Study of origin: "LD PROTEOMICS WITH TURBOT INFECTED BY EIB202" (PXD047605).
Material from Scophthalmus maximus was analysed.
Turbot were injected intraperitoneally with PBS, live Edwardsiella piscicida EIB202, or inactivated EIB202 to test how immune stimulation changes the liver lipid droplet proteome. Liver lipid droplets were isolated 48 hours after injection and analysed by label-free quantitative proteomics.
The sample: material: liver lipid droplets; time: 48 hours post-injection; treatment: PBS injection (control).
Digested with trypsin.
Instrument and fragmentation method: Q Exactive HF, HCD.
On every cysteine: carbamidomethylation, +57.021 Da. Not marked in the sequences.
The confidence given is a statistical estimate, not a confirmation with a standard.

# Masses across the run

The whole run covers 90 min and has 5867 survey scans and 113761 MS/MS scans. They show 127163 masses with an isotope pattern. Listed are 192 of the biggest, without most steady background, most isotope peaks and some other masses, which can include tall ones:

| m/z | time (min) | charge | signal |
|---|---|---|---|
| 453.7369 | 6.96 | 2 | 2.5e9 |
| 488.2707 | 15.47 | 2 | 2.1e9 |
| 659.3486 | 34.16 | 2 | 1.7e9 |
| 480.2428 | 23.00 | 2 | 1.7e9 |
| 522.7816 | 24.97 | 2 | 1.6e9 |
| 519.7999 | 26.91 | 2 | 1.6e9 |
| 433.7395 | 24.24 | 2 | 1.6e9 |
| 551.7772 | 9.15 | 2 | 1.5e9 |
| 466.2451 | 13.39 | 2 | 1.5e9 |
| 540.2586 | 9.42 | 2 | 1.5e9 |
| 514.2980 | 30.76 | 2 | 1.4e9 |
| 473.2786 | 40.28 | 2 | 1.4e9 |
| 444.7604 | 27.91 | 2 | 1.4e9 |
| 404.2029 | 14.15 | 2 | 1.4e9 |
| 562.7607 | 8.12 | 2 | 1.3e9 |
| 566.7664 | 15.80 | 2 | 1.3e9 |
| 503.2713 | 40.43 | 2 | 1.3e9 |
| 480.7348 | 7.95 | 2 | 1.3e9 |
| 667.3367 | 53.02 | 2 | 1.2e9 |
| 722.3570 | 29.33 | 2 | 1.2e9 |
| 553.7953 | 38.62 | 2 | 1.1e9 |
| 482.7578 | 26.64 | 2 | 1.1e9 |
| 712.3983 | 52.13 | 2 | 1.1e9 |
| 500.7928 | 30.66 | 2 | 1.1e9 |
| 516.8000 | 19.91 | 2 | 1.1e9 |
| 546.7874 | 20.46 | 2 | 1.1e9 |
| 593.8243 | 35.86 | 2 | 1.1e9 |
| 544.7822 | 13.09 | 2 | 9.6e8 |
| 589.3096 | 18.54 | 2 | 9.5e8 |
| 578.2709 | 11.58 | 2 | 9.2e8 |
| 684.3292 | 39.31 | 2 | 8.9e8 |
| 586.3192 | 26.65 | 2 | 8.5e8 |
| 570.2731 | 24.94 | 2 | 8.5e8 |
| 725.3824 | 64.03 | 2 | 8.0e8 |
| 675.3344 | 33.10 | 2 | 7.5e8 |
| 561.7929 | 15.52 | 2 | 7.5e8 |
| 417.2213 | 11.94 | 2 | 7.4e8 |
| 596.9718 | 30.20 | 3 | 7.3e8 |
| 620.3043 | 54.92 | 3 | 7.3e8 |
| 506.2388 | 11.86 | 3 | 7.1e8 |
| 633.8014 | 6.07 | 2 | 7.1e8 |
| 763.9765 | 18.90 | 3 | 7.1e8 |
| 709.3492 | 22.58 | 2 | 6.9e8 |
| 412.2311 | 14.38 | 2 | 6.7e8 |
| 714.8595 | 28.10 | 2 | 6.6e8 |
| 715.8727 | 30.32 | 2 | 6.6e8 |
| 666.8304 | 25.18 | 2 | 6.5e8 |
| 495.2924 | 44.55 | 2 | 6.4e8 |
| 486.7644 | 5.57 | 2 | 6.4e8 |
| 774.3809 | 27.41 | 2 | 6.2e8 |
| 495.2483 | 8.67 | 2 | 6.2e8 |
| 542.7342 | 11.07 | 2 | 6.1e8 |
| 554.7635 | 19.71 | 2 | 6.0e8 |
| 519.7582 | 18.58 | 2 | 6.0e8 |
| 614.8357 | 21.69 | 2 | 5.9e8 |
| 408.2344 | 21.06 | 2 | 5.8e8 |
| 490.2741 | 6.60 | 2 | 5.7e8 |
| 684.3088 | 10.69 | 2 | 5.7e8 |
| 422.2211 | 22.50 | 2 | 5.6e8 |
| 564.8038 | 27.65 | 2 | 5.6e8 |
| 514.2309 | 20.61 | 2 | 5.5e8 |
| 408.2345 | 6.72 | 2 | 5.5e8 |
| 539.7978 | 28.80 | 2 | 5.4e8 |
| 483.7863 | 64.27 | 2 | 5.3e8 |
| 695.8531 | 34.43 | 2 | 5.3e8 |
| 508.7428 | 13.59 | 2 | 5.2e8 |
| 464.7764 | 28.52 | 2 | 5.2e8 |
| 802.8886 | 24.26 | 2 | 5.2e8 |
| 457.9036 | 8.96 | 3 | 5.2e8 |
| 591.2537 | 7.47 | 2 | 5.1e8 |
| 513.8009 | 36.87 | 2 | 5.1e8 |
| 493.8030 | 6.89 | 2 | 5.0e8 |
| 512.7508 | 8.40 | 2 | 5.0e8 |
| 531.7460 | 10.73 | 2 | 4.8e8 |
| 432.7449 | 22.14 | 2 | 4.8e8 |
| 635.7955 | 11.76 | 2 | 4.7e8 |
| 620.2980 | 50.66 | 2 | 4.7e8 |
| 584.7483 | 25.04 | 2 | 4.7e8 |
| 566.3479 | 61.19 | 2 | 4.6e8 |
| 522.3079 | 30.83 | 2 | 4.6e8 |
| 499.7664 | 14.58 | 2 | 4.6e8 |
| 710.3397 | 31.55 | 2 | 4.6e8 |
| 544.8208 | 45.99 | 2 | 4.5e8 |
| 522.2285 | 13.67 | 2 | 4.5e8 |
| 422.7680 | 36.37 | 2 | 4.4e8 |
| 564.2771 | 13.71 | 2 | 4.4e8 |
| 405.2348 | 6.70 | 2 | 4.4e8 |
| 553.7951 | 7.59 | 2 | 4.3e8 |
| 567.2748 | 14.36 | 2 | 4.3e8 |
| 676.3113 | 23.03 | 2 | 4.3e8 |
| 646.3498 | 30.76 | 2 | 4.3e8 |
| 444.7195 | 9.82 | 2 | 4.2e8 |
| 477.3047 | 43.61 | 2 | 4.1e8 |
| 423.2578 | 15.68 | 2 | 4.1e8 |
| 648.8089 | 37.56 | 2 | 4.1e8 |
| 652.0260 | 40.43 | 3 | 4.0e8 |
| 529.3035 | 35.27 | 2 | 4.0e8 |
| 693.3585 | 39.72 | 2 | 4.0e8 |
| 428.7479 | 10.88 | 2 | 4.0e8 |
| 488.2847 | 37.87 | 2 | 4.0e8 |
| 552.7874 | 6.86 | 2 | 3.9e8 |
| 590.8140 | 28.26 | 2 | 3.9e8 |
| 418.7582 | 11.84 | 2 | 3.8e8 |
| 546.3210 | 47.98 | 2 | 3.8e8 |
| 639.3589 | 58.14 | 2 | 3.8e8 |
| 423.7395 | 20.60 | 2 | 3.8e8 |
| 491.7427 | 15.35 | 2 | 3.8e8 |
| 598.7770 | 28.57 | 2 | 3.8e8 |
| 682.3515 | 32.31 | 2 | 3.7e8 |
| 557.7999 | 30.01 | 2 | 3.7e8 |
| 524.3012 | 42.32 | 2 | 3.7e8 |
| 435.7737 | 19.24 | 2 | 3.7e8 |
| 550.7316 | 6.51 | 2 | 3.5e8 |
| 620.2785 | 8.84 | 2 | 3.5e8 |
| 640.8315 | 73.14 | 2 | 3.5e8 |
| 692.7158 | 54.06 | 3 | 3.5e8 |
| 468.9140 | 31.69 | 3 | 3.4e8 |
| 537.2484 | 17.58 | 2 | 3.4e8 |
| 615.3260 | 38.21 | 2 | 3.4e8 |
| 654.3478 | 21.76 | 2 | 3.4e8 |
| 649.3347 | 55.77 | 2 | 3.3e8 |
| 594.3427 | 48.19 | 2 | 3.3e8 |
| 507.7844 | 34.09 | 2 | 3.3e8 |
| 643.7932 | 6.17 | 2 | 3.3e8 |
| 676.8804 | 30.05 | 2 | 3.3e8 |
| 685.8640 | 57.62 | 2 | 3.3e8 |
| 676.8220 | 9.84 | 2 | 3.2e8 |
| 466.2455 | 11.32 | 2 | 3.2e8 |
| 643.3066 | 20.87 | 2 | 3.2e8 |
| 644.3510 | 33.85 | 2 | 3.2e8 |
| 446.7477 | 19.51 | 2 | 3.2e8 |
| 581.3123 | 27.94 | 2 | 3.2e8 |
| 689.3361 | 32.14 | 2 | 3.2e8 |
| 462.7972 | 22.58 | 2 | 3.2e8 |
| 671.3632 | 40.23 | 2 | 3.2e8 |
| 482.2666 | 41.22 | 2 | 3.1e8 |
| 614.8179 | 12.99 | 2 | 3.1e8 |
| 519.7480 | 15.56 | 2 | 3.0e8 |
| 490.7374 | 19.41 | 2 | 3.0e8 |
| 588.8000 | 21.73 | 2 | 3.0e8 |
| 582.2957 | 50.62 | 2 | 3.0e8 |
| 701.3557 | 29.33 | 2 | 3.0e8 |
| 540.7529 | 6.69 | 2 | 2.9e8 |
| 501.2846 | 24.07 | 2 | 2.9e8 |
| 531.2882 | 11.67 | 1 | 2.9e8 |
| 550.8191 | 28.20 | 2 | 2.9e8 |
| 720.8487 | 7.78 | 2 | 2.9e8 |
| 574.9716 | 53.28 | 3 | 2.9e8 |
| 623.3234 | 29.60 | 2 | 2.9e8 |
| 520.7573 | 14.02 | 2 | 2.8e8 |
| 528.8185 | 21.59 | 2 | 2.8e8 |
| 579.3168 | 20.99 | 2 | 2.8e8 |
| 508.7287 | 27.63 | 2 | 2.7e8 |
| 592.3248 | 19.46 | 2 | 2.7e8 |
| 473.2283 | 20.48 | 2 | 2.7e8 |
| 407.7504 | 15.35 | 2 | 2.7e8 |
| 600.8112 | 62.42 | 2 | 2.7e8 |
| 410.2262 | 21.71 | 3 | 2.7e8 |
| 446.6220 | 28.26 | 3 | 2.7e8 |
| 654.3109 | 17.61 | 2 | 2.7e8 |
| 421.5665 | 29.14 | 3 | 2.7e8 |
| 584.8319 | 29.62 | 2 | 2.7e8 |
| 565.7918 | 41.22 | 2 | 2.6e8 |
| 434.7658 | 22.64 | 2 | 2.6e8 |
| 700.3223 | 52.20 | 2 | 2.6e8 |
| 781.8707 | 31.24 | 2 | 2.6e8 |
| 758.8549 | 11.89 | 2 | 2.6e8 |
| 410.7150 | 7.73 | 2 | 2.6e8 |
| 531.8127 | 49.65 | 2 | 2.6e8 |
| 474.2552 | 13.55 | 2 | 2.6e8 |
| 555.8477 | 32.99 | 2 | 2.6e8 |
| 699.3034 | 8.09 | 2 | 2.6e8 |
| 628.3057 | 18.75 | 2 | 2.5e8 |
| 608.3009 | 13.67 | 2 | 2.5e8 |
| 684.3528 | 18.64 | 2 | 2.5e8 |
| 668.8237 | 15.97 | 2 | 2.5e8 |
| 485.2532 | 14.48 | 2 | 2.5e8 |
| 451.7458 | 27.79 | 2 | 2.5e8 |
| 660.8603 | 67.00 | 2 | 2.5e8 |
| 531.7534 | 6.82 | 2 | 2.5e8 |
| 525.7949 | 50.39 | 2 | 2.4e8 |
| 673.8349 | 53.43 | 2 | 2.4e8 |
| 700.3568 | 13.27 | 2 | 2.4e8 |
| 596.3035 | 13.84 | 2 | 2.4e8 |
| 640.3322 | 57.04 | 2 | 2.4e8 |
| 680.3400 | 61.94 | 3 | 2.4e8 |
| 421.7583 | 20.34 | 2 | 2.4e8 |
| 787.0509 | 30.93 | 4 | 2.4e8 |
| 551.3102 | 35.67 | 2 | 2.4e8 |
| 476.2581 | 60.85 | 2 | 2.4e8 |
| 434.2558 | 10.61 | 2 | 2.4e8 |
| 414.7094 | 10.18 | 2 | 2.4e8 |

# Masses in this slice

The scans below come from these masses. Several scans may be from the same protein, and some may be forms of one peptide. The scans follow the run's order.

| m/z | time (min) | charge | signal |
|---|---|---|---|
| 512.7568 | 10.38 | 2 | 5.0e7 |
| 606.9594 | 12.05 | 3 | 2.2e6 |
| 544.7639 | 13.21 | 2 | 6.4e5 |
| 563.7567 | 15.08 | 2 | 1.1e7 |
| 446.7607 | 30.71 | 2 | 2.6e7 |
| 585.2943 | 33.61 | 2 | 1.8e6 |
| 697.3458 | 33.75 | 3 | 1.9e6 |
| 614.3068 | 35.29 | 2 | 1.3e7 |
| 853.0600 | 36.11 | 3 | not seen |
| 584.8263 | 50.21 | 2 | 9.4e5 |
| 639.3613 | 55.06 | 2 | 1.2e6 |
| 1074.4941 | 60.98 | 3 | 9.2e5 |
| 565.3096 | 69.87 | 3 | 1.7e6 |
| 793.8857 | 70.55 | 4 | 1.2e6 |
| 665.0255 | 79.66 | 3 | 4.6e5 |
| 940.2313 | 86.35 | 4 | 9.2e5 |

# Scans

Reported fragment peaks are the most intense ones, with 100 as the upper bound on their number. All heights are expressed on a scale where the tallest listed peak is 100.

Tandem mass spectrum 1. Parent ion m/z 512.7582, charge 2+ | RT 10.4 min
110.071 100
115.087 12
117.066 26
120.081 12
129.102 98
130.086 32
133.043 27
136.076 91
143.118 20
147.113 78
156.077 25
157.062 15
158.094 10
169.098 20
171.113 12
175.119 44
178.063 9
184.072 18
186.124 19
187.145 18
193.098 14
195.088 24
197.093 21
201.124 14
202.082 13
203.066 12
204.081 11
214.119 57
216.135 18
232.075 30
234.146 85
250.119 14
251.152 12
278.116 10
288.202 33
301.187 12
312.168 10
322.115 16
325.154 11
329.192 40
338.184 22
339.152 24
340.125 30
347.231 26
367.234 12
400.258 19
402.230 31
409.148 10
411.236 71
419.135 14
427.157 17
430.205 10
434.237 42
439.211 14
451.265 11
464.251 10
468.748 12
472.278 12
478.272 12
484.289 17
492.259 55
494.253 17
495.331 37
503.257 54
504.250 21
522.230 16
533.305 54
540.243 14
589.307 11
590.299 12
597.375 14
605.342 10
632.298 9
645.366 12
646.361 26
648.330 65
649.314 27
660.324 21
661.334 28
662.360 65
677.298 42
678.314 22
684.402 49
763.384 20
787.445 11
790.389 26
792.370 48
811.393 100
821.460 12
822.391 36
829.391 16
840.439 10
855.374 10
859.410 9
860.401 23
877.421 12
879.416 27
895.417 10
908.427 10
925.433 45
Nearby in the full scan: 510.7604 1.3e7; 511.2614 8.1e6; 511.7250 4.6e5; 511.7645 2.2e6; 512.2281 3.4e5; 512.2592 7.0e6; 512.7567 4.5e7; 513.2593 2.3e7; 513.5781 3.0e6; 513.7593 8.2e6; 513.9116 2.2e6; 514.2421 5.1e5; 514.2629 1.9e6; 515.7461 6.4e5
Marked peaks: 175.119: y(1)+ +R, 434.237: y(4)+ +TSA, 533.305: y(5)+ +V, 648.330: y(6)+ +D, 811.393: y(7)+ +Y, 925.433: y(8)+ +N, 214.119: b(2)+ +VN, 158.094: y(1)-NH3+, 197.093: b(2)-NH3+, 186.124: a(2)+, 504.250: prec-NH3++, 136.076: imm Y
Proposed peptide: VNYDVTSAR (0.99)
Source protein: Rho-associated protein kinase 1 (F2P81_000467, A0A6A4TUF0)

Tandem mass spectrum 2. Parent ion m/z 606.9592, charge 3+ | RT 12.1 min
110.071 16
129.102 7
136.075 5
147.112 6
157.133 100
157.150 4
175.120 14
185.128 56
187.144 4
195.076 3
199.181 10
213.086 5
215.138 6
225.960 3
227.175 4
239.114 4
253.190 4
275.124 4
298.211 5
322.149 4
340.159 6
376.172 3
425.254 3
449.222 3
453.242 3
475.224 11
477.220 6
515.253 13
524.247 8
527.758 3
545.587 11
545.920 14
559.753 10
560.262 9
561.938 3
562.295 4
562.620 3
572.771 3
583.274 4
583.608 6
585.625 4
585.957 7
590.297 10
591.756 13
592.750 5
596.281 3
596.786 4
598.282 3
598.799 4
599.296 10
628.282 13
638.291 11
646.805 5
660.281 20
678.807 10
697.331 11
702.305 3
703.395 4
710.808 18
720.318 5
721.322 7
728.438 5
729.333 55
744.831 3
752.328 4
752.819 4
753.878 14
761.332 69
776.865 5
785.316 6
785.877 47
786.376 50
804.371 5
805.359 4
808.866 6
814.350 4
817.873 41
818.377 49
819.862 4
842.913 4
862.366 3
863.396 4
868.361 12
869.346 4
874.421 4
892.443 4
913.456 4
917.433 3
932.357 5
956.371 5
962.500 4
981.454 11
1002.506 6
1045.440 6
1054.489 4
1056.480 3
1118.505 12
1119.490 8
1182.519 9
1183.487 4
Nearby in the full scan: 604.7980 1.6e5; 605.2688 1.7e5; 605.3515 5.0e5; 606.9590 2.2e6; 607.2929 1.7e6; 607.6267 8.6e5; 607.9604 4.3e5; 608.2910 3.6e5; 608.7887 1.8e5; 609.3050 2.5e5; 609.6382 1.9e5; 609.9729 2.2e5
Marked peaks: 175.120: y(1)+ +R, 475.224: y(4)+ +GNE, 638.291: y(5)+ +Y, 785.316: y(6)+ +M(+15.99), 932.357: y(7)+ +M(+15.99), 1045.440: y(8)+ +L, 1182.519: y(9)+ +H, 591.756: y(9)++, 660.281: y(10)++ +H, 710.808: y(11)++ +T, 761.332: y(12)++ +T, 817.873: y(13)++ +I, 545.587: y(13)+++, 874.421: y(14)++ +L, 185.128: b(2)+ +AL, 298.211: b(3)+ +I, 721.322: y(6)-CH4SO+, 868.361: y(7)-CH4SO+, 1118.505: y(9)-CH4SO+, 559.753: y(9)-CH4SO++, 628.282: y(10)-CH4SO++, 678.807: y(11)-CH4SO++, 702.305: y(11)-NH3++, 729.333: y(12)-CH4SO++, 752.328: y(12)-H2O++, 752.819: y(12)-NH3++, 785.877: y(13)-CH4SO++, 808.866: y(13)-H2O++, 814.350: b(14)-NH3++, 157.133: a(2)+, 585.625: prec-CH4SO+++, 187.144: int IT-CO, 199.181: int LI-CO, 215.138: int IT, 227.175: int LI, 239.114: int TH, 275.124: int HH, 322.149: int TTH-H2O, 340.159: int TTH, 376.172: int THH, 453.242: int ITTH, 477.220: int TTHH, 110.071: imm H, 136.075: imm Y, 545.920: y(13)+++ M+1, 585.957: prec-CH4SO+++ M+1, 786.376: y(13)-CH4SO++ M+1, 818.377: y(13)++ M+1
Proposed peptide: ALITTHHLM(+15.99)M(+15.99)YGNER (0.99)
Source protein: Phosphatidylinositol-binding clathrin assembly protein (SMAX5B_007046, A0A2U9B057)

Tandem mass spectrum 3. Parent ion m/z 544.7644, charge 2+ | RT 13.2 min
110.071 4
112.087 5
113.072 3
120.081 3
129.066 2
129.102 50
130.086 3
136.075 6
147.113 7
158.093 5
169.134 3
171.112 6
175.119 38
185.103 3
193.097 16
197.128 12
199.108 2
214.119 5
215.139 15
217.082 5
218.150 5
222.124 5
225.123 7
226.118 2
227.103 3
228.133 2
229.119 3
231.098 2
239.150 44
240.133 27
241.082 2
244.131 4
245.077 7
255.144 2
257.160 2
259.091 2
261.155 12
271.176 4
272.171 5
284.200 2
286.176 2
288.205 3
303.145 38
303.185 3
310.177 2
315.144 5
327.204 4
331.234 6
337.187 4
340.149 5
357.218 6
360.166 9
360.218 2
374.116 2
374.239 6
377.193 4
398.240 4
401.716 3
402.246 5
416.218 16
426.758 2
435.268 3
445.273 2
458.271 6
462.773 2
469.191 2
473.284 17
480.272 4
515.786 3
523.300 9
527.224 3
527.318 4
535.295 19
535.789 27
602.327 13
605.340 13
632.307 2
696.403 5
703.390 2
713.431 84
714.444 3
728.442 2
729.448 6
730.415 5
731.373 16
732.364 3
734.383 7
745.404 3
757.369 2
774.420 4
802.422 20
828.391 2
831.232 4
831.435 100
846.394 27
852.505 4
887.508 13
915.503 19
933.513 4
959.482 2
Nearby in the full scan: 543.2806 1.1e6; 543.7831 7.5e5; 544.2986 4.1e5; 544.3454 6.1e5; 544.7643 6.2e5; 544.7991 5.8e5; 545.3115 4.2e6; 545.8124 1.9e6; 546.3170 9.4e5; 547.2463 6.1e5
Marked peaks: 175.119: y(1)+ +R, 288.205: y(2)+ +L, 402.246: y(3)+ +N, 473.284: y(4)+ +A, 602.327: y(5)+ +E, 731.373: y(6)+ +E, 846.394: y(7)+ +D, 959.482: y(8)+ +L, 158.093: y(1)-NH3+, 271.176: y(2)-NH3+, 828.391: y(7)-H2O+, 225.123: b(2)-H2O+, 340.149: b(3)-H2O+, 469.191: b(4)-H2O+, 215.139: a(2)+, 112.087: imm R-NH3
Proposed peptide: ELDEEANLR (0.99)
Source protein: Rho-associated protein kinase 1 (F2P81_000467, A0A6A4TUF0)

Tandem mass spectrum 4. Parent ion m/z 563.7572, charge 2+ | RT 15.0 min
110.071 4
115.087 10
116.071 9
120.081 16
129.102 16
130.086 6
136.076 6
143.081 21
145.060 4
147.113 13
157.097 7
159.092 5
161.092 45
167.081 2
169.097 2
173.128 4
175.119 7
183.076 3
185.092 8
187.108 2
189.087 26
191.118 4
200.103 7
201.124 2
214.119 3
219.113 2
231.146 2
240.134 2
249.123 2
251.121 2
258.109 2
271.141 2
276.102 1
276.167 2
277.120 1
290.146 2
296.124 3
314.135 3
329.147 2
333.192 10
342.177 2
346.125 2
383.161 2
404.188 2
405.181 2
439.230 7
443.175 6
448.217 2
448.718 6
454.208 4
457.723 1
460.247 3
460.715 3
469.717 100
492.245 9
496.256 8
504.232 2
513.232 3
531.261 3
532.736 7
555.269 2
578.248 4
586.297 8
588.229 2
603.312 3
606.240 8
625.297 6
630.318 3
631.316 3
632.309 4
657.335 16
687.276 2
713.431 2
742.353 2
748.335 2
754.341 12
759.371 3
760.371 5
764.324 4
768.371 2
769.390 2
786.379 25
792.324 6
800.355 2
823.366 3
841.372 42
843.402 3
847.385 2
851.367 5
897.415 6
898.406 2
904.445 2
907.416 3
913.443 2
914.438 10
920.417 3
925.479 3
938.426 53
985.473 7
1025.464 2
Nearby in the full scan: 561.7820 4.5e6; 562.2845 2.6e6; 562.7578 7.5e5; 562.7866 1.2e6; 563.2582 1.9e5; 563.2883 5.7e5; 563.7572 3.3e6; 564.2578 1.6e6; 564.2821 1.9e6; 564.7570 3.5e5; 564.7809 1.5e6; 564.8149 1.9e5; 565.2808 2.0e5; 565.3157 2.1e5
Marked peaks: 147.113: y(1)+ +K, 333.192: y(2)+ +W, 496.256: y(3)+ +Y, 625.297: y(4)+ +E, 754.341: y(5)+ +E, 841.372: y(6)+ +S, 938.426: y(7)+ +P, 469.717: y(7)++, 1025.464: y(8)+ +S, 513.232: y(8)++, 189.087: b(2)+ +TS, 129.102: y(1)-H2O+, 130.086: y(1)-NH3+, 823.366: y(6)-H2O+, 920.417: y(7)-H2O+, 460.715: y(7)-H2O++, 504.232: y(8)-H2O++, 161.092: a(2)+, 157.097: int SP-CO, 167.081: int SP-H2O, 185.092: int SP, 296.124: int PSE-H2O, 314.135: int PSE, 346.125: int SEE, 443.175: int PSEE, 606.240: int PSEEY, 792.324: int PSEEYW, 136.076: imm Y, 159.092: imm W
Proposed peptide: TSPSEEYWK (0.99)
Source protein: Transporter (F2P81_000999, A0A6A4TIM1)
Likely interfering peptide: AAAQEAFYTR (2+), giving 143.081: b(2)+, 175.119: y(1)+, 214.119: b(3)+, 276.167: y(2)+, 342.177: b(4)+, 439.230: y(3)+, 586.297: y(4)+, 657.335: y(5)+, 786.379: y(6)+, 914.438: y(7)+, 985.473: y(8)+

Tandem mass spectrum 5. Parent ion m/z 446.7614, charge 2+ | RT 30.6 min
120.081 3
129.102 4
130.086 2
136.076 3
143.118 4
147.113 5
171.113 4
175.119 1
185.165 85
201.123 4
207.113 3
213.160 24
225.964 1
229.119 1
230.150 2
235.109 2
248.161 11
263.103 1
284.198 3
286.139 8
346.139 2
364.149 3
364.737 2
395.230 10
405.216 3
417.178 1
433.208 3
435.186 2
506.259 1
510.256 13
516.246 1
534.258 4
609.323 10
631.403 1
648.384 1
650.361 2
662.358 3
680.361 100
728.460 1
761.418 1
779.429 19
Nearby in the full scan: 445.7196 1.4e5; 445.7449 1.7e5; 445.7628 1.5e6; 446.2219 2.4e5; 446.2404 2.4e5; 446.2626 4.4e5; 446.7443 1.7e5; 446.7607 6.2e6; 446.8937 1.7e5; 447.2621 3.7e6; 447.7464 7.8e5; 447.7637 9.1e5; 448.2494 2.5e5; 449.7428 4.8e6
Marked peaks: 147.113: y(1)+ +K, 248.161: y(2)+ +T, 395.230: y(3)+ +F, 510.256: y(4)+ +D, 609.323: y(5)+ +V, 680.361: y(6)+ +A, 779.429: y(7)+ +V, 213.160: b(2)+ +LV, 284.198: b(3)+ +A, 129.102: y(1)-H2O+, 130.086: y(1)-NH3+, 230.150: y(2)-H2O+, 662.358: y(6)-H2O+, 761.418: y(7)-H2O+, 185.165: a(2)+, 143.118: int VA-CO, 171.113: int VA, 235.109: int DF-CO, 263.103: int DF, 286.139: int AVD, 346.139: int DFT-H2O, 364.149: int DFT, 433.208: int AVDF, 120.081: imm F
Proposed peptide: LVAVDFTK (0.99)
Source protein: Phosphatidylinositol-binding clathrin assembly protein (SMAX5B_007046, A0A2U9B057)

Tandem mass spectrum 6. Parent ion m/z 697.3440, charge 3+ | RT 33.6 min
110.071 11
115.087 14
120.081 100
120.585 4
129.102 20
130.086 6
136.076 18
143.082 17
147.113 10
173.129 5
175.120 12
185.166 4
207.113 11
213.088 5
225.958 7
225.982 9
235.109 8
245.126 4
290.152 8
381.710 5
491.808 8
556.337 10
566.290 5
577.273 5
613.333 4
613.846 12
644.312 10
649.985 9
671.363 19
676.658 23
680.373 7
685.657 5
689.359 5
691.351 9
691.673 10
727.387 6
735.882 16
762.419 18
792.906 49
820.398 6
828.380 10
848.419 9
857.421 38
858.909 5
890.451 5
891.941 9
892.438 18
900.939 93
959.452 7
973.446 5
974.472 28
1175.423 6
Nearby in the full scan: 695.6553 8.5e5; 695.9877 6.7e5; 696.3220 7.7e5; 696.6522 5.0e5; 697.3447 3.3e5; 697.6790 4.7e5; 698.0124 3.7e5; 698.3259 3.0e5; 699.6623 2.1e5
Marked peaks: 175.120: y(1)+ +R, 491.808: y(9)++, 556.337: y(10)++ +E, 613.846: y(11)++ +D, 671.363: y(12)++ +D, 735.882: y(13)++ +E, 792.906: y(14)++ +N, 857.421: y(15)++ +E, 900.939: y(16)++ +S, 974.472: y(17)++ +F, 649.985: y(17)+++, 143.082: b(2)+ +AA, 290.152: b(3)+ +F, 848.419: y(15)-H2O++, 891.941: y(16)-H2O++, 892.438: y(16)-NH3++, 115.087: a(2)+, 691.351: prec-H2O+++, 691.673: prec-NH3+++, 207.113: int FS-CO, 235.109: int FS, 120.081: imm F
Proposed peptide: AAFSENEDDESRPAVALIR (0.99)
Source protein: E3 ubiquitin-protein ligase (SMAX5B_004649, A0A2U9CJG6)

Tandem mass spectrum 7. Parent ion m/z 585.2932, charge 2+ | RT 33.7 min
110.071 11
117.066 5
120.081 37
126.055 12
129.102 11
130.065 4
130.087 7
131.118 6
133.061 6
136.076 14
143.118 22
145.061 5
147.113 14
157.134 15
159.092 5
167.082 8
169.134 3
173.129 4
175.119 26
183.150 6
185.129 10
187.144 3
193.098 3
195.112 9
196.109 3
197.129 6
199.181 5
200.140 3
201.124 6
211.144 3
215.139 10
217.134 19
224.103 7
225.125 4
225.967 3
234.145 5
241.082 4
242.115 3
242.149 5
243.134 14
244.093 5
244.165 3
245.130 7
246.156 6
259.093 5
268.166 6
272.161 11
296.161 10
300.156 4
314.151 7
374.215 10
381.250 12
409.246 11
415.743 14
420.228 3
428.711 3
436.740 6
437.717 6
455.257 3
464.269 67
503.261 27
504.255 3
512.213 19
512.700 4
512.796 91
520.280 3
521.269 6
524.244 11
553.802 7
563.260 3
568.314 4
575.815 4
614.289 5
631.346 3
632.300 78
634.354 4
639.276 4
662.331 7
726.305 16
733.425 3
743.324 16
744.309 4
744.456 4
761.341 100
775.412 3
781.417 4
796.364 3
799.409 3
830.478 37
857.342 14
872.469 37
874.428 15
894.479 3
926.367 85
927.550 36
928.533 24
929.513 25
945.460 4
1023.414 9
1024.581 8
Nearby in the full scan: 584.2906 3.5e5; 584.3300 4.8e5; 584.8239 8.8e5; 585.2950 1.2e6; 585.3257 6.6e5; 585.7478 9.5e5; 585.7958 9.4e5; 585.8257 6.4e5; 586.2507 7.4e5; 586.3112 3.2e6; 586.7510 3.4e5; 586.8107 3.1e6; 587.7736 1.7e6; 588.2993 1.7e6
Marked peaks: 175.119: y(1)+ +R, 246.156: y(2)+ +A, 374.215: y(3)+ +Q, 503.261: y(4)+ +E, 632.300: y(5)+ +E, 761.341: y(6)+ +E, 874.428: y(7)+ +L, 437.717: y(7)++, 945.460: y(8)+ +A, 225.125: b(2)+ +(-17.03)-QL, 296.161: b(3)+ +A, 409.246: b(4)+ +L, 796.364: b(7)+ +EEE, 614.289: y(5)-H2O+, 743.324: y(6)-H2O+, 744.309: y(6)-NH3+, 428.711: y(7)-H2O++, 520.280: b(5)-H2O+, 197.129: a(2)+, 268.166: a(3)+, 381.250: a(4)+
Proposed peptide: (-17.03)-QLALEEEQAR (0.99)
Source protein: Phosphatidylinositol-binding clathrin assembly protein (SMAX5B_007046, A0A2U9B057)
Likely interfering peptide: GSPPPVITWSK (2+), giving 145.061: b(2)+, 147.113: y(1)+, 234.145: y(2)+, 242.115: b(3)+, 420.228: y(3)+, 521.269: y(4)+, 634.354: y(5)+, 733.425: y(6)+, 830.478: y(7)+, 1024.581: y(9)+

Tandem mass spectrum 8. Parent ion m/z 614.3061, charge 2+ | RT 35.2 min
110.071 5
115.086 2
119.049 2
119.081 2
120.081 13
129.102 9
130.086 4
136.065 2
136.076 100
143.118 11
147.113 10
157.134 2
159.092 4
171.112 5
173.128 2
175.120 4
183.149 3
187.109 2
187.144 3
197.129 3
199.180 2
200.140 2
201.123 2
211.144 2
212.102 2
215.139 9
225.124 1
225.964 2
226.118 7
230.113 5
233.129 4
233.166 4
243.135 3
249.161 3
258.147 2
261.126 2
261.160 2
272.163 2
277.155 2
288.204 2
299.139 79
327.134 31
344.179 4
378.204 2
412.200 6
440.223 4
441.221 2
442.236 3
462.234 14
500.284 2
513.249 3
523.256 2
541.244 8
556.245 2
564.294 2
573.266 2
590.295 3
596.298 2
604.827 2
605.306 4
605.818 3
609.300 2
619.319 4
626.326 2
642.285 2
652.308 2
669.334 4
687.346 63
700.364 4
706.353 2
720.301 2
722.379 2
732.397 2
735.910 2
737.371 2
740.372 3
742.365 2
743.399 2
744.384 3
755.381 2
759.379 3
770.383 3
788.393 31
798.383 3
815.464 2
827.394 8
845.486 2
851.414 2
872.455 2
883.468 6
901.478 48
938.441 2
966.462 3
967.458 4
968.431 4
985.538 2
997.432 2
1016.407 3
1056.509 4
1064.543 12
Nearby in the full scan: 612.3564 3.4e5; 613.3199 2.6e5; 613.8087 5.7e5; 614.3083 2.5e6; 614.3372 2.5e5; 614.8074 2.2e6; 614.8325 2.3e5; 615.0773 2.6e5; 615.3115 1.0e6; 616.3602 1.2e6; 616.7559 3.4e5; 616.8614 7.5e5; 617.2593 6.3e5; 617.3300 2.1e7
Marked peaks: 147.113: y(1)+ +K, 462.234: y(3)+ +WE, 590.295: y(4)+ +Q, 687.346: y(5)+ +P, 344.179: y(5)++, 788.393: y(6)+ +T, 901.478: y(7)+ +L, 1064.543: y(8)+ +Y, 327.134: b(2)+ +YY, 129.102: y(1)-H2O+, 130.086: y(1)-NH3+, 258.147: y(2)-H2O+, 573.266: y(4)-NH3+, 669.334: y(5)-H2O+, 770.383: y(6)-H2O+, 883.468: y(7)-H2O+, 442.236: y(7)-H2O++, 523.256: b(4)-H2O+, 299.139: a(2)+, 605.306: prec-H2O++, 187.144: int LT-CO, 197.129: int LT-H2O, 215.139: int LT, 226.118: int PQ, 249.161: int YL-CO, 277.155: int YL, 378.204: int YLT, 412.200: int PQW, 513.249: int TPQW, 541.244: int PQWE, 136.076: imm Y, 159.092: imm W
Proposed peptide: YYLTPQWEK (0.99)
Source protein: Transporter (F2P81_000999, A0A6A4TIM1)

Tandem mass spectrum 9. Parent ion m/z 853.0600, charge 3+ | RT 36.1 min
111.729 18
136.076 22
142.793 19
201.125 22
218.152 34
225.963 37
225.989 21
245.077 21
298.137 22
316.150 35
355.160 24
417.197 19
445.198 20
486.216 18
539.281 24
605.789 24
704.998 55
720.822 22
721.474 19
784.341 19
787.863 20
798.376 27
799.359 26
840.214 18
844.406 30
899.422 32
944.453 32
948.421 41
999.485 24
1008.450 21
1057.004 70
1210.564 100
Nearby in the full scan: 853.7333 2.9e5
Marked peaks: 218.152: y(2)+ +AK, 798.376: y(7)+, 899.422: y(8)+ +T, 1210.564: y(11)+ +PDV, 605.789: y(11)++, 787.863: y(14)++ +SNY, 844.406: y(15)++ +L, 1008.450: y(18)++ +EQA, 1057.004: y(19)++ +P, 201.125: b(2)+ +LS, 316.150: b(3)+ +D, 445.198: b(4)+ +E, 799.359: b(7)+ +PEQ, 999.485: y(18)-H2O++, 298.137: b(3)-H2O+, 245.077: int DE, 136.076: imm Y
Proposed peptide: LSDEPEQALSNYPDVTHVDNDAK (0.99)
Source protein: Cyclic AMP-responsive element-binding protein 3-like protein 4 (F2P81_016585, A0A6A4SJJ4)

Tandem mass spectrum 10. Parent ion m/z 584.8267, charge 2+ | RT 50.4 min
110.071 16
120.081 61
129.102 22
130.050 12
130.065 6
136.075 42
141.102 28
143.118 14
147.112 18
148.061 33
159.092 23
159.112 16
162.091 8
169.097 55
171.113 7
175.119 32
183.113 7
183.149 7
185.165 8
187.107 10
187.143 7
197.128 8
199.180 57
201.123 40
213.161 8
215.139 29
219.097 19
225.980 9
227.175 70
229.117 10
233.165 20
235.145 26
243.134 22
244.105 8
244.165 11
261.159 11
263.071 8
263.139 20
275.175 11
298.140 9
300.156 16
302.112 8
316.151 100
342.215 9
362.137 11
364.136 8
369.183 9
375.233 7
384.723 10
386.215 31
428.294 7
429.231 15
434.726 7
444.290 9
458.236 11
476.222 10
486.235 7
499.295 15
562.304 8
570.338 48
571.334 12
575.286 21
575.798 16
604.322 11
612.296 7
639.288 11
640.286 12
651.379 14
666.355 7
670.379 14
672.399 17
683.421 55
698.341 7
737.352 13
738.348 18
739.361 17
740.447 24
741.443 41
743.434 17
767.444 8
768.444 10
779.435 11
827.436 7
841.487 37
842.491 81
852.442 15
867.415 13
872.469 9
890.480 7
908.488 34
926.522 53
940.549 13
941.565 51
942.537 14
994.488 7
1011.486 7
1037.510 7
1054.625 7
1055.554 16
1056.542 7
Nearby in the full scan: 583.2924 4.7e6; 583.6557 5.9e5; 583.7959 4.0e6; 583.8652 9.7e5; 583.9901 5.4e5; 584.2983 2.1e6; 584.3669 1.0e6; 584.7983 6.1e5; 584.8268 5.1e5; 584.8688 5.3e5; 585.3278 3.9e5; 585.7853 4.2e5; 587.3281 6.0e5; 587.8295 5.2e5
Marked peaks: 175.119: y(1)+ +R, 386.215: y(3)+ +PN, 499.295: y(4)+ +I, 570.338: y(5)+ +A, 683.421: y(6)+ +L, 342.215: y(6)++, 926.522: y(8)+ +GW, 243.134: b(2)+ +LE, 300.156: b(3)+ +G, 486.235: b(4)+ +W, 215.139: a(2)+, 159.092: imm W
Proposed peptide: LEGWLAIPNR (0.99)
Source protein: Rho-associated protein kinase 1 (F2P81_000467, A0A6A4TUF0)

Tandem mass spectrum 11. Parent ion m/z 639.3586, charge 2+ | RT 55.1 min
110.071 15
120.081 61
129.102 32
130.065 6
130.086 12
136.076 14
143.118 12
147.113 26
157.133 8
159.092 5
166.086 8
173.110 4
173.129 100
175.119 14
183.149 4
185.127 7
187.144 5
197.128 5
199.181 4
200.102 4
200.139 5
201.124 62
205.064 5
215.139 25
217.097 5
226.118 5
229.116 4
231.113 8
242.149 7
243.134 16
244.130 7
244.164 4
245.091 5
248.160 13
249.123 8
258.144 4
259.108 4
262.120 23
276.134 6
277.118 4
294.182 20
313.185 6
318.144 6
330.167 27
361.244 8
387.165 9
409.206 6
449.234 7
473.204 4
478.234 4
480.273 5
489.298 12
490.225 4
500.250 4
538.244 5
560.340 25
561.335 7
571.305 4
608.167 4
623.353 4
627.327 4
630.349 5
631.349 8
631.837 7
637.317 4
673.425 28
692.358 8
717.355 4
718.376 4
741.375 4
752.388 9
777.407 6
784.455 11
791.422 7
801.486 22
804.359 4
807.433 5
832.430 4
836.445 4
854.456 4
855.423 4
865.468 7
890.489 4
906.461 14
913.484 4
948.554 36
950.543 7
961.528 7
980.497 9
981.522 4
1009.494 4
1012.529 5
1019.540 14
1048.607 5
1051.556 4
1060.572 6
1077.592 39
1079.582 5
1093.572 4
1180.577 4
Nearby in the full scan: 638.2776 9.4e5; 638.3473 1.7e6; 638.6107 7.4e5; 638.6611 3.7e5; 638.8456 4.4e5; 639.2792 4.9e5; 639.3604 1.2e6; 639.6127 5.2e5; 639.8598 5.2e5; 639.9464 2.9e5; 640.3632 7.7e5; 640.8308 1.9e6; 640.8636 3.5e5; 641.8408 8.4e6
Marked peaks: 147.113: y(1)+ +K, 248.160: y(2)+ +T, 361.244: y(3)+ +L, 489.298: y(4)+ +Q, 560.340: y(5)+ +A, 673.425: y(6)+ +L, 801.486: y(7)+ +Q, 948.554: y(8)+ +F, 1077.592: y(9)+ +E, 201.124: b(2)+ +SL, 330.167: b(3)+ +E, 718.376: b(6)+ +FQL, 129.102: y(1)-H2O+, 130.086: y(1)-NH3+, 784.455: y(7)-NH3+, 1060.572: y(9)-NH3+, 173.129: a(2)+, 630.349: prec-H2O++, 157.133: int LA-CO, 185.127: int LA, 187.144: int LT-CO, 197.128: int LT-H2O, 200.102: int AQ, 215.139: int LT, 242.149: int QL, 243.134: int LE, 249.123: int EF-CO, 259.108: int EF-H2O, 276.134: int FQ, 277.118: int EF, 313.185: int QLA, 120.081: imm F
Proposed peptide: SLEFQLAQLTK (0.99)
Source protein: Rho-associated protein kinase 1 (F2P81_000467, A0A6A4TUF0)

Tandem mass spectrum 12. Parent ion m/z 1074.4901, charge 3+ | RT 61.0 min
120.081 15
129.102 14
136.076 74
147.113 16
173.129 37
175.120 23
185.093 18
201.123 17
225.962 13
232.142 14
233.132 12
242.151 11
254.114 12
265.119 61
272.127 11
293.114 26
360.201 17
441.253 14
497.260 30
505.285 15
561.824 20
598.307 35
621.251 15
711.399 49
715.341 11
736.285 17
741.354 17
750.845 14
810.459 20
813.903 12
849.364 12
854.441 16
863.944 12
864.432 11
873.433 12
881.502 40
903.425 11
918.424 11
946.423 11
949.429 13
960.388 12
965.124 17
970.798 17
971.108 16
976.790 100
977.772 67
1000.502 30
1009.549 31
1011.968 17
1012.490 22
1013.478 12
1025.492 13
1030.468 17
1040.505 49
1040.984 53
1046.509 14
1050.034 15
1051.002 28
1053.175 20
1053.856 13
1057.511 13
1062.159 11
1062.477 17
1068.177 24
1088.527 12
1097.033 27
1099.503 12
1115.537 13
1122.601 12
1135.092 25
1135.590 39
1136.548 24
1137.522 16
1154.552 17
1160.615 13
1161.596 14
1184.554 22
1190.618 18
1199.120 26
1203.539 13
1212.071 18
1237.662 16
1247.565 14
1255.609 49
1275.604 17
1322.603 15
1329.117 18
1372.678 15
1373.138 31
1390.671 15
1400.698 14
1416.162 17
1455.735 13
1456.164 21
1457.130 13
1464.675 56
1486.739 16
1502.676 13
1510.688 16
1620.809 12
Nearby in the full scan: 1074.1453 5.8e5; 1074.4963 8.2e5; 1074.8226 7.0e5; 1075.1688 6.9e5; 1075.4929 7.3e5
Marked peaks: 175.120: y(1)+ +R, 232.142: y(2)+ +G, 360.201: y(3)+ +Q, 497.260: y(4)+ +H, 598.307: y(5)+ +T, 711.399: y(6)+ +L, 810.459: y(7)+ +V, 881.502: y(8)+ +A, 441.253: y(8)++, 1009.549: y(9)+ +Q, 505.285: y(9)++, 561.824: y(10)++ +L, 1237.662: y(11)+ +D, 1620.809: y(14)+ +GYY, 854.441: y(15)++ +S, 1040.505: y(19)++, 1097.033: y(20)++ +L, 1154.552: y(21)++ +D, 1212.071: y(22)++ +D, 1329.117: y(24)++ +FS, 1416.162: y(26)++ +SS, 1464.675: y(27)++ +P, 976.790: y(27)+++, 293.114: b(2)+ +YE, 1088.527: y(20)-NH3++, 1203.539: y(22)-NH3++, 1456.164: y(27)-NH3++, 265.119: a(2)+, 254.114: int PSS-H2O, 272.127: int PSS, 621.251: int PSSFSD, 120.081: imm F, 136.076: imm Y
Proposed peptide: YEPSSFSDDLGSNNSGYYDLQAVLTHQGR via the M+1 peak (0.99)
Source protein: Rho-associated protein kinase 1 (F2P81_000467, A0A6A4TUF0)

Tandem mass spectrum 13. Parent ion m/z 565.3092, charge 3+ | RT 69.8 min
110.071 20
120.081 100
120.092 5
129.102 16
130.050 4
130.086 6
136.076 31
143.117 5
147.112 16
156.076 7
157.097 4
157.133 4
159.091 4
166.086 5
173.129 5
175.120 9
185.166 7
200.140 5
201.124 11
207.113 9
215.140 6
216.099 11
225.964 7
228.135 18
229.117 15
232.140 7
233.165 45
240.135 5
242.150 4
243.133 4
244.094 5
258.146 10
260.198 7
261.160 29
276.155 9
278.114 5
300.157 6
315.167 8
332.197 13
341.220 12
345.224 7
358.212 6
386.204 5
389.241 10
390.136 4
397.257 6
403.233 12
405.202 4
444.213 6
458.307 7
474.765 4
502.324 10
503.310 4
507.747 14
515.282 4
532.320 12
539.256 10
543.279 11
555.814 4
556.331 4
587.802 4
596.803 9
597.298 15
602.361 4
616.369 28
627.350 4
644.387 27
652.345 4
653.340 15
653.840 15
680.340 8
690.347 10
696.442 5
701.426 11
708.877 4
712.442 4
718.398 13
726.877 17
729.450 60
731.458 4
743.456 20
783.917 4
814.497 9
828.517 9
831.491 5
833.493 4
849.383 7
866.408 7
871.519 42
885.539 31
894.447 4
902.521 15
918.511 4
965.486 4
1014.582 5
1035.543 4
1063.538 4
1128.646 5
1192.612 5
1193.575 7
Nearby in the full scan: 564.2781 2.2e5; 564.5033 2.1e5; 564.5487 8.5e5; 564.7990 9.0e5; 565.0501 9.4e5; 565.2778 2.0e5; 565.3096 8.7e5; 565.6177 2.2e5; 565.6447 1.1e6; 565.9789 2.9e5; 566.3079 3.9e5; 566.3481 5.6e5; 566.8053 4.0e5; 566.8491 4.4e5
Marked peaks: 147.112: y(1)+ +K, 276.155: y(2)+ +E, 389.241: y(3)+ +L, 502.324: y(4)+ +L, 616.369: y(5)+ +N, 729.450: y(6)+ +I, 828.517: y(7)+ +V, 885.539: y(8)+ +G, 1014.582: y(9)+ +E, 261.160: b(2)+ +LF, 332.197: b(3)+ +A, 403.233: b(4)+ +A, 680.340: b(6)+ +YN, 866.408: b(8)+ +EG, 965.486: b(9)+ +V, 1192.612: b(11)+ +IN, 129.102: y(1)-H2O+, 130.086: y(1)-NH3+, 258.146: y(2)-H2O+, 555.814: y(10)-H2O++, 708.877: y(13)-NH3++, 849.383: b(8)-NH3+, 233.165: a(2)+, 652.345: a(6)+, 157.097: int GV, 200.140: int IN-CO, 215.140: int LE-CO, 228.135: int IN, 243.133: int LE, 244.094: int NE, 278.114: int YN, 341.220: int INL, 120.081: imm F, 136.076: imm Y
Proposed peptide: LFAAYNEGVINLLEK (0.99)
Source protein: Phosphatidylinositol-binding clathrin assembly protein (SMAX5B_007046, A0A2U9B057)
Likely interfering peptide: SQVEVFIFLEDDHSLVHLK (4+), giving 216.099: b(2)+, 260.198: y(2)+, 315.167: b(3)+, 397.257: y(3)+, 444.213: b(4)+, 543.279: b(5)+, 690.347: b(6)+, 696.442: y(6)+

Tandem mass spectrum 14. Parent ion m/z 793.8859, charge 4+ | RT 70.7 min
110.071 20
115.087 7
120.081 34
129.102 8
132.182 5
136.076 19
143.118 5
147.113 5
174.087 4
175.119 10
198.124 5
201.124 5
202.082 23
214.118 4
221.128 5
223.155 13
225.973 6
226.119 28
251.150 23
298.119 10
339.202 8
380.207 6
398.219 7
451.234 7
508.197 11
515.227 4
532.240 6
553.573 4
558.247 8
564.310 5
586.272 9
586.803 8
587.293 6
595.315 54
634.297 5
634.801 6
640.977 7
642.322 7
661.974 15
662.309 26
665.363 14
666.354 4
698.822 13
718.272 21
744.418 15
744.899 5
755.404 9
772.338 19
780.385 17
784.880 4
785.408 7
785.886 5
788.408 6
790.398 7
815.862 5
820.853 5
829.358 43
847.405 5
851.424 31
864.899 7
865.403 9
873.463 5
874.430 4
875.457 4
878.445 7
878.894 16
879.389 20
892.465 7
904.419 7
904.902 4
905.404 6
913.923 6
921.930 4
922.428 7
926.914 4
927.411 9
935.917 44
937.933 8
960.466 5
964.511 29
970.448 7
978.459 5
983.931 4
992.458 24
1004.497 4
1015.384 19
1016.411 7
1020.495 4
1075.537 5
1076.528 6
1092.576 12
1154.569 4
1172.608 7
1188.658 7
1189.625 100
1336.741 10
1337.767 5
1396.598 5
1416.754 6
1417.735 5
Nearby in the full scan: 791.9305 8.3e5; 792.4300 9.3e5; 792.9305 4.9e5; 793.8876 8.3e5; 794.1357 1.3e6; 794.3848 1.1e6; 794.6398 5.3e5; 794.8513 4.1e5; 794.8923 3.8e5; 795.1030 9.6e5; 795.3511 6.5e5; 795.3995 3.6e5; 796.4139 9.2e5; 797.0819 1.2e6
Marked peaks: 175.119: y(1)+ +R, 451.234: y(3)+ +FE, 226.119: y(3)++, 564.310: y(4)+ +L, 665.363: y(5)+ +T, 780.385: y(6)+ +D, 851.424: y(7)+ +A, 964.511: y(8)+ +L, 1092.576: y(9)+ +Q, 1189.625: y(10)+ +P, 595.315: y(10)++, 1416.754: y(12)+ +NI, 251.150: b(2)+ +HL, 642.322: b(5)+ +DYL, 755.404: b(6)+ +I, 892.465: b(7)+ +H, 634.297: b(10)++ +CTN, 698.822: b(11)++ +E, 772.338: b(12)++ +M(+15.99), 515.227: b(12)+++, 829.358: b(13)++ +N, 878.894: b(14)++ +V, 586.272: b(14)+++, 935.917: b(15)++ +N, 992.458: b(16)++ +I, 661.974: b(16)+++, 1075.537: y(9)-NH3+, 1172.608: y(10)-NH3+, 586.803: y(10)-NH3++, 820.853: b(13)-NH3++, 926.914: b(15)-H2O++, 927.411: b(15)-NH3++, 983.931: b(16)-NH3++, 223.155: a(2)+, 214.118: int NV, 339.202: int IPQ, 110.071: imm H, 120.081: imm F, 136.076: imm Y, 634.801: b(10)++ M+1, 662.309: b(16)+++ M+1, 879.389: b(14)++ M+1
Proposed peptide: HLDYLIHCTNEM(+15.99)NVNIPQLADTLFER (0.99)
Source protein: Phosphatidylinositol-binding clathrin assembly protein (SMAX5B_007046, A0A2U9B057)

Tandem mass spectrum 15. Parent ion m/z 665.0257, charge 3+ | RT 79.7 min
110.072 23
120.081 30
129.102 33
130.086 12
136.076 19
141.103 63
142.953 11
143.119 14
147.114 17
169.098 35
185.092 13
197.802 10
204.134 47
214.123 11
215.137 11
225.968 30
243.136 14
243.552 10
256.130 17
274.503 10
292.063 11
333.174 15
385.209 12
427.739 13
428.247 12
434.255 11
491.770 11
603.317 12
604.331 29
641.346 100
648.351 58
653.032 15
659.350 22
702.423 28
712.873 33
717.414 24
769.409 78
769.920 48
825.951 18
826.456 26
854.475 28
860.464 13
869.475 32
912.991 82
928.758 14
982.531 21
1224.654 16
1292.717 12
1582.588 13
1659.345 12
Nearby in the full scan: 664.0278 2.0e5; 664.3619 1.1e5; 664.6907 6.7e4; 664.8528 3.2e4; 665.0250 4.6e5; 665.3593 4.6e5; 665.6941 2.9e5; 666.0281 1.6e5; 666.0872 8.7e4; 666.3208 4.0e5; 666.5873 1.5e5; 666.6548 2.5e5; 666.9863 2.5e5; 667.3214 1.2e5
Marked peaks: 147.114: y(1)+ +K, 204.134: y(2)+ +G, 333.174: y(3)+ +E, 604.331: y(6)+ +ASL, 717.414: y(7)+ +L, 854.475: y(8)+ +H, 427.739: y(8)++, 982.531: y(9)+ +Q, 491.770: y(9)++, 1224.654: y(11)+ +LE, 648.351: y(12)++ +A, 712.873: y(13)++ +E, 825.951: y(15)++ +LL, 869.475: y(16)++ +S, 912.991: y(17)++ +S, 641.346: y(18)+++ +P, 169.098: b(2)+ +AP, 256.130: b(3)+ +S, 769.409: b(8)+, 129.102: y(1)-H2O+, 130.086: y(1)-NH3+, 428.247: y(4)-H2O+, 860.464: y(16)-H2O++, 141.103: a(2)+, 659.350: prec-NH3+++, 185.092: int PS, 215.137: int LE-CO, 243.136: int LE, 385.209: int PSSL, 110.072: imm H, 826.456: y(15)++ M+1
Proposed peptide: APSSLLEALEQHLASLEGK (0.99)
Source protein: Phosphatidylinositol-binding clathrin assembly protein (SMAX5B_007046, A0A2U9B057)

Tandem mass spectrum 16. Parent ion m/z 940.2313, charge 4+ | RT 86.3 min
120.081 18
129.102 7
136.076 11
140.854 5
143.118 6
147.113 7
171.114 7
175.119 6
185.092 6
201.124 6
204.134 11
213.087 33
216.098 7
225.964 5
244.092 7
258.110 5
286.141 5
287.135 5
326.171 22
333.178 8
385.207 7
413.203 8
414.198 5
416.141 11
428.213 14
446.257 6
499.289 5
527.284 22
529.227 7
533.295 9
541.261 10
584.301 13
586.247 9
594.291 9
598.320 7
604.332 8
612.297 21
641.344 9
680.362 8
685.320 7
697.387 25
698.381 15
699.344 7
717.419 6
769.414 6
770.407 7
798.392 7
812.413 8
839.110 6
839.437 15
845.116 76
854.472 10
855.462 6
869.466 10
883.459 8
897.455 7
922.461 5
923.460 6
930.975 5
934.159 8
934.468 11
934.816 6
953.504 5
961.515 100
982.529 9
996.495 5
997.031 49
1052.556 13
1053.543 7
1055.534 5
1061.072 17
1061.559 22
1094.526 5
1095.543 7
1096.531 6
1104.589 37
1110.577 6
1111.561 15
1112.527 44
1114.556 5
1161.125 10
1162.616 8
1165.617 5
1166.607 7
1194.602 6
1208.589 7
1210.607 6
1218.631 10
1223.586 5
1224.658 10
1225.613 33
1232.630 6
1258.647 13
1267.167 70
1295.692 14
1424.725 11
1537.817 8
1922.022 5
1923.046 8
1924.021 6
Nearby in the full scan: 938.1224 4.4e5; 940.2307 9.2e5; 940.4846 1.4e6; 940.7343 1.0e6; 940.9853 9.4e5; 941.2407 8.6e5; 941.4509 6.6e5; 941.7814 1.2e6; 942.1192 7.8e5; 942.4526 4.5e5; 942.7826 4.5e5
Relative to scan 15, this peptide measures about 1764.84 Da heavier. The peaks in common include that scan's y(3)+, y(6)+, y(7)+, y(8)+, y(9)+, y(11)+, y(16)++ and y(18)+++.
Marked peaks: 147.113: y(1)+ +K, 204.134: y(2)+ +G, 333.178: y(3)+ +E, 446.257: y(4)+ +L, 533.295: y(5)+ +S, 604.332: y(6)+ +A, 717.419: y(7)+ +L, 854.472: y(8)+ +H, 982.529: y(9)+ +Q, 1111.561: y(10)+ +E, 1224.658: y(11)+ +L, 1295.692: y(12)+ +A, 1424.725: y(13)+ +E, 1537.817: y(14)+ +L, 769.414: y(14)++, 869.466: y(16)++ +SL, 1922.022: y(18)+ +PS, 961.515: y(18)++, 641.344: y(18)+++, 997.031: y(19)++ +A, 1061.072: y(20)++ +Q, 1104.589: y(21)++ +S, 1161.125: y(22)++ +L, 1218.631: y(23)++ +D, 1267.167: y(24)++ +P, 845.116: y(24)+++, 171.114: b(2)+ +VA, 428.213: b(4)+ +EQ, 527.284: b(5)+ +V, 584.301: b(6)+ +G, 697.387: b(7)+ +I, 812.413: b(8)+ +D, 1112.527: b(11)+ +QGD, 1225.613: b(12)+ +I, 129.102: y(1)-H2O+, 1052.556: y(20)-NH3++, 1258.647: y(24)-NH3++, 680.362: b(7)-NH3+, 922.461: b(9)-H2O+, 923.460: b(9)-NH3+, 1094.526: b(11)-H2O+, 1208.589: b(12)-NH3+, 143.118: a(2)+, 499.289: a(5)+, 185.092: int PS, 201.124: int LS, 213.087: int PD, 216.098: int SQ, 244.092: int DQ, 258.110: int EQ, 286.141: int GID, 287.135: int SQA, 326.171: int DIP, 385.207: int VGID, 413.203: int PDLS, 414.198: int EQVG, 416.141: int DQGD, 541.261: int PDLSQ, 612.297: int PDLSQA
Proposed peptide: VAEQVGIDQGDIPDLSQAPSSLLEALEQHLASLEGK (0.99)
Source protein: Phosphatidylinositol-binding clathrin assembly protein (SMAX5B_007046, A0A2U9B057)

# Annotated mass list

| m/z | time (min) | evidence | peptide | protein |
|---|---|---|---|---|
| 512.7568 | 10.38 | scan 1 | VNYDVTSAR | Rho-associated protein kinase 1 (A0A6A4TUF0) |
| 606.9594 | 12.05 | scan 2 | ALITTHHLM(+15.99)M(+15.99)YGNER | Phosphatidylinositol-binding clathrin assembly protein (A0A2U9B057) |
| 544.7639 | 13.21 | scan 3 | ELDEEANLR | Rho-associated protein kinase 1 (A0A6A4TUF0) |
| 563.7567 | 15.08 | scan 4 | TSPSEEYWK | Transporter (A0A6A4TIM1) |
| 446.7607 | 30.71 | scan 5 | LVAVDFTK | Phosphatidylinositol-binding clathrin assembly protein (A0A2U9B057) |
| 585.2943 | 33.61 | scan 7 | (-17.03)-QLALEEEQAR | Phosphatidylinositol-binding clathrin assembly protein (A0A2U9B057) |
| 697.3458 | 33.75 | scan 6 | AAFSENEDDESRPAVALIR | E3 ubiquitin-protein ligase (A0A2U9CJG6) |
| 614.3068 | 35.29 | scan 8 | YYLTPQWEK | Transporter (A0A6A4TIM1) |
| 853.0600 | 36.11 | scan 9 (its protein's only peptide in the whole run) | LSDEPEQALSNYPDVTHVDNDAK | Cyclic AMP-responsive element-binding protein 3-like protein 4 (A0A6A4SJJ4) (rests on one peptide) |
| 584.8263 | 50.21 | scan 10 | LEGWLAIPNR | Rho-associated protein kinase 1 (A0A6A4TUF0) |
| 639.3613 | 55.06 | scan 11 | SLEFQLAQLTK | Rho-associated protein kinase 1 (A0A6A4TUF0) |
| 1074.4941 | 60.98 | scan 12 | YEPSSFSDDLGSNNSGYYDLQAVLTHQGR via the M+1 peak | Rho-associated protein kinase 1 (A0A6A4TUF0) |
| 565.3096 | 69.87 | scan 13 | LFAAYNEGVINLLEK | Phosphatidylinositol-binding clathrin assembly protein (A0A2U9B057) |
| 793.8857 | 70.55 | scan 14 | HLDYLIHCTNEM(+15.99)NVNIPQLADTLFER | Phosphatidylinositol-binding clathrin assembly protein (A0A2U9B057) |
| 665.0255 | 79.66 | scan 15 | APSSLLEALEQHLASLEGK | Phosphatidylinositol-binding clathrin assembly protein (A0A2U9B057) |
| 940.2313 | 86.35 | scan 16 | VAEQVGIDQGDIPDLSQAPSSLLEALEQHLASLEGK | Phosphatidylinositol-binding clathrin assembly protein (A0A2U9B057) |

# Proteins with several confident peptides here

- Scans 1, 3, 10, 11 and 12: 5 peptides of Rho-associated protein kinase 1 (F2P81_000467, A0A6A4TUF0). These scans cover residues 466-474, 820-830, 1127-1136, 1291-1299 and 1764-1792 of its 1855 residues.
- Scans 2, 5, 7, 13, 14, 15 and 16: 7 peptides of Phosphatidylinositol-binding clathrin assembly protein (SMAX5B_007046, A0A2U9B057). These scans cover residues 25-50, 62-76, 124-131, 191-205, 237-272 and 309-318 of its 1021 residues.
- Scans 4 and 8: 2 peptides of Transporter (F2P81_000999, A0A6A4TIM1). These scans cover residues 410-418 and 494-502 of its 872 residues.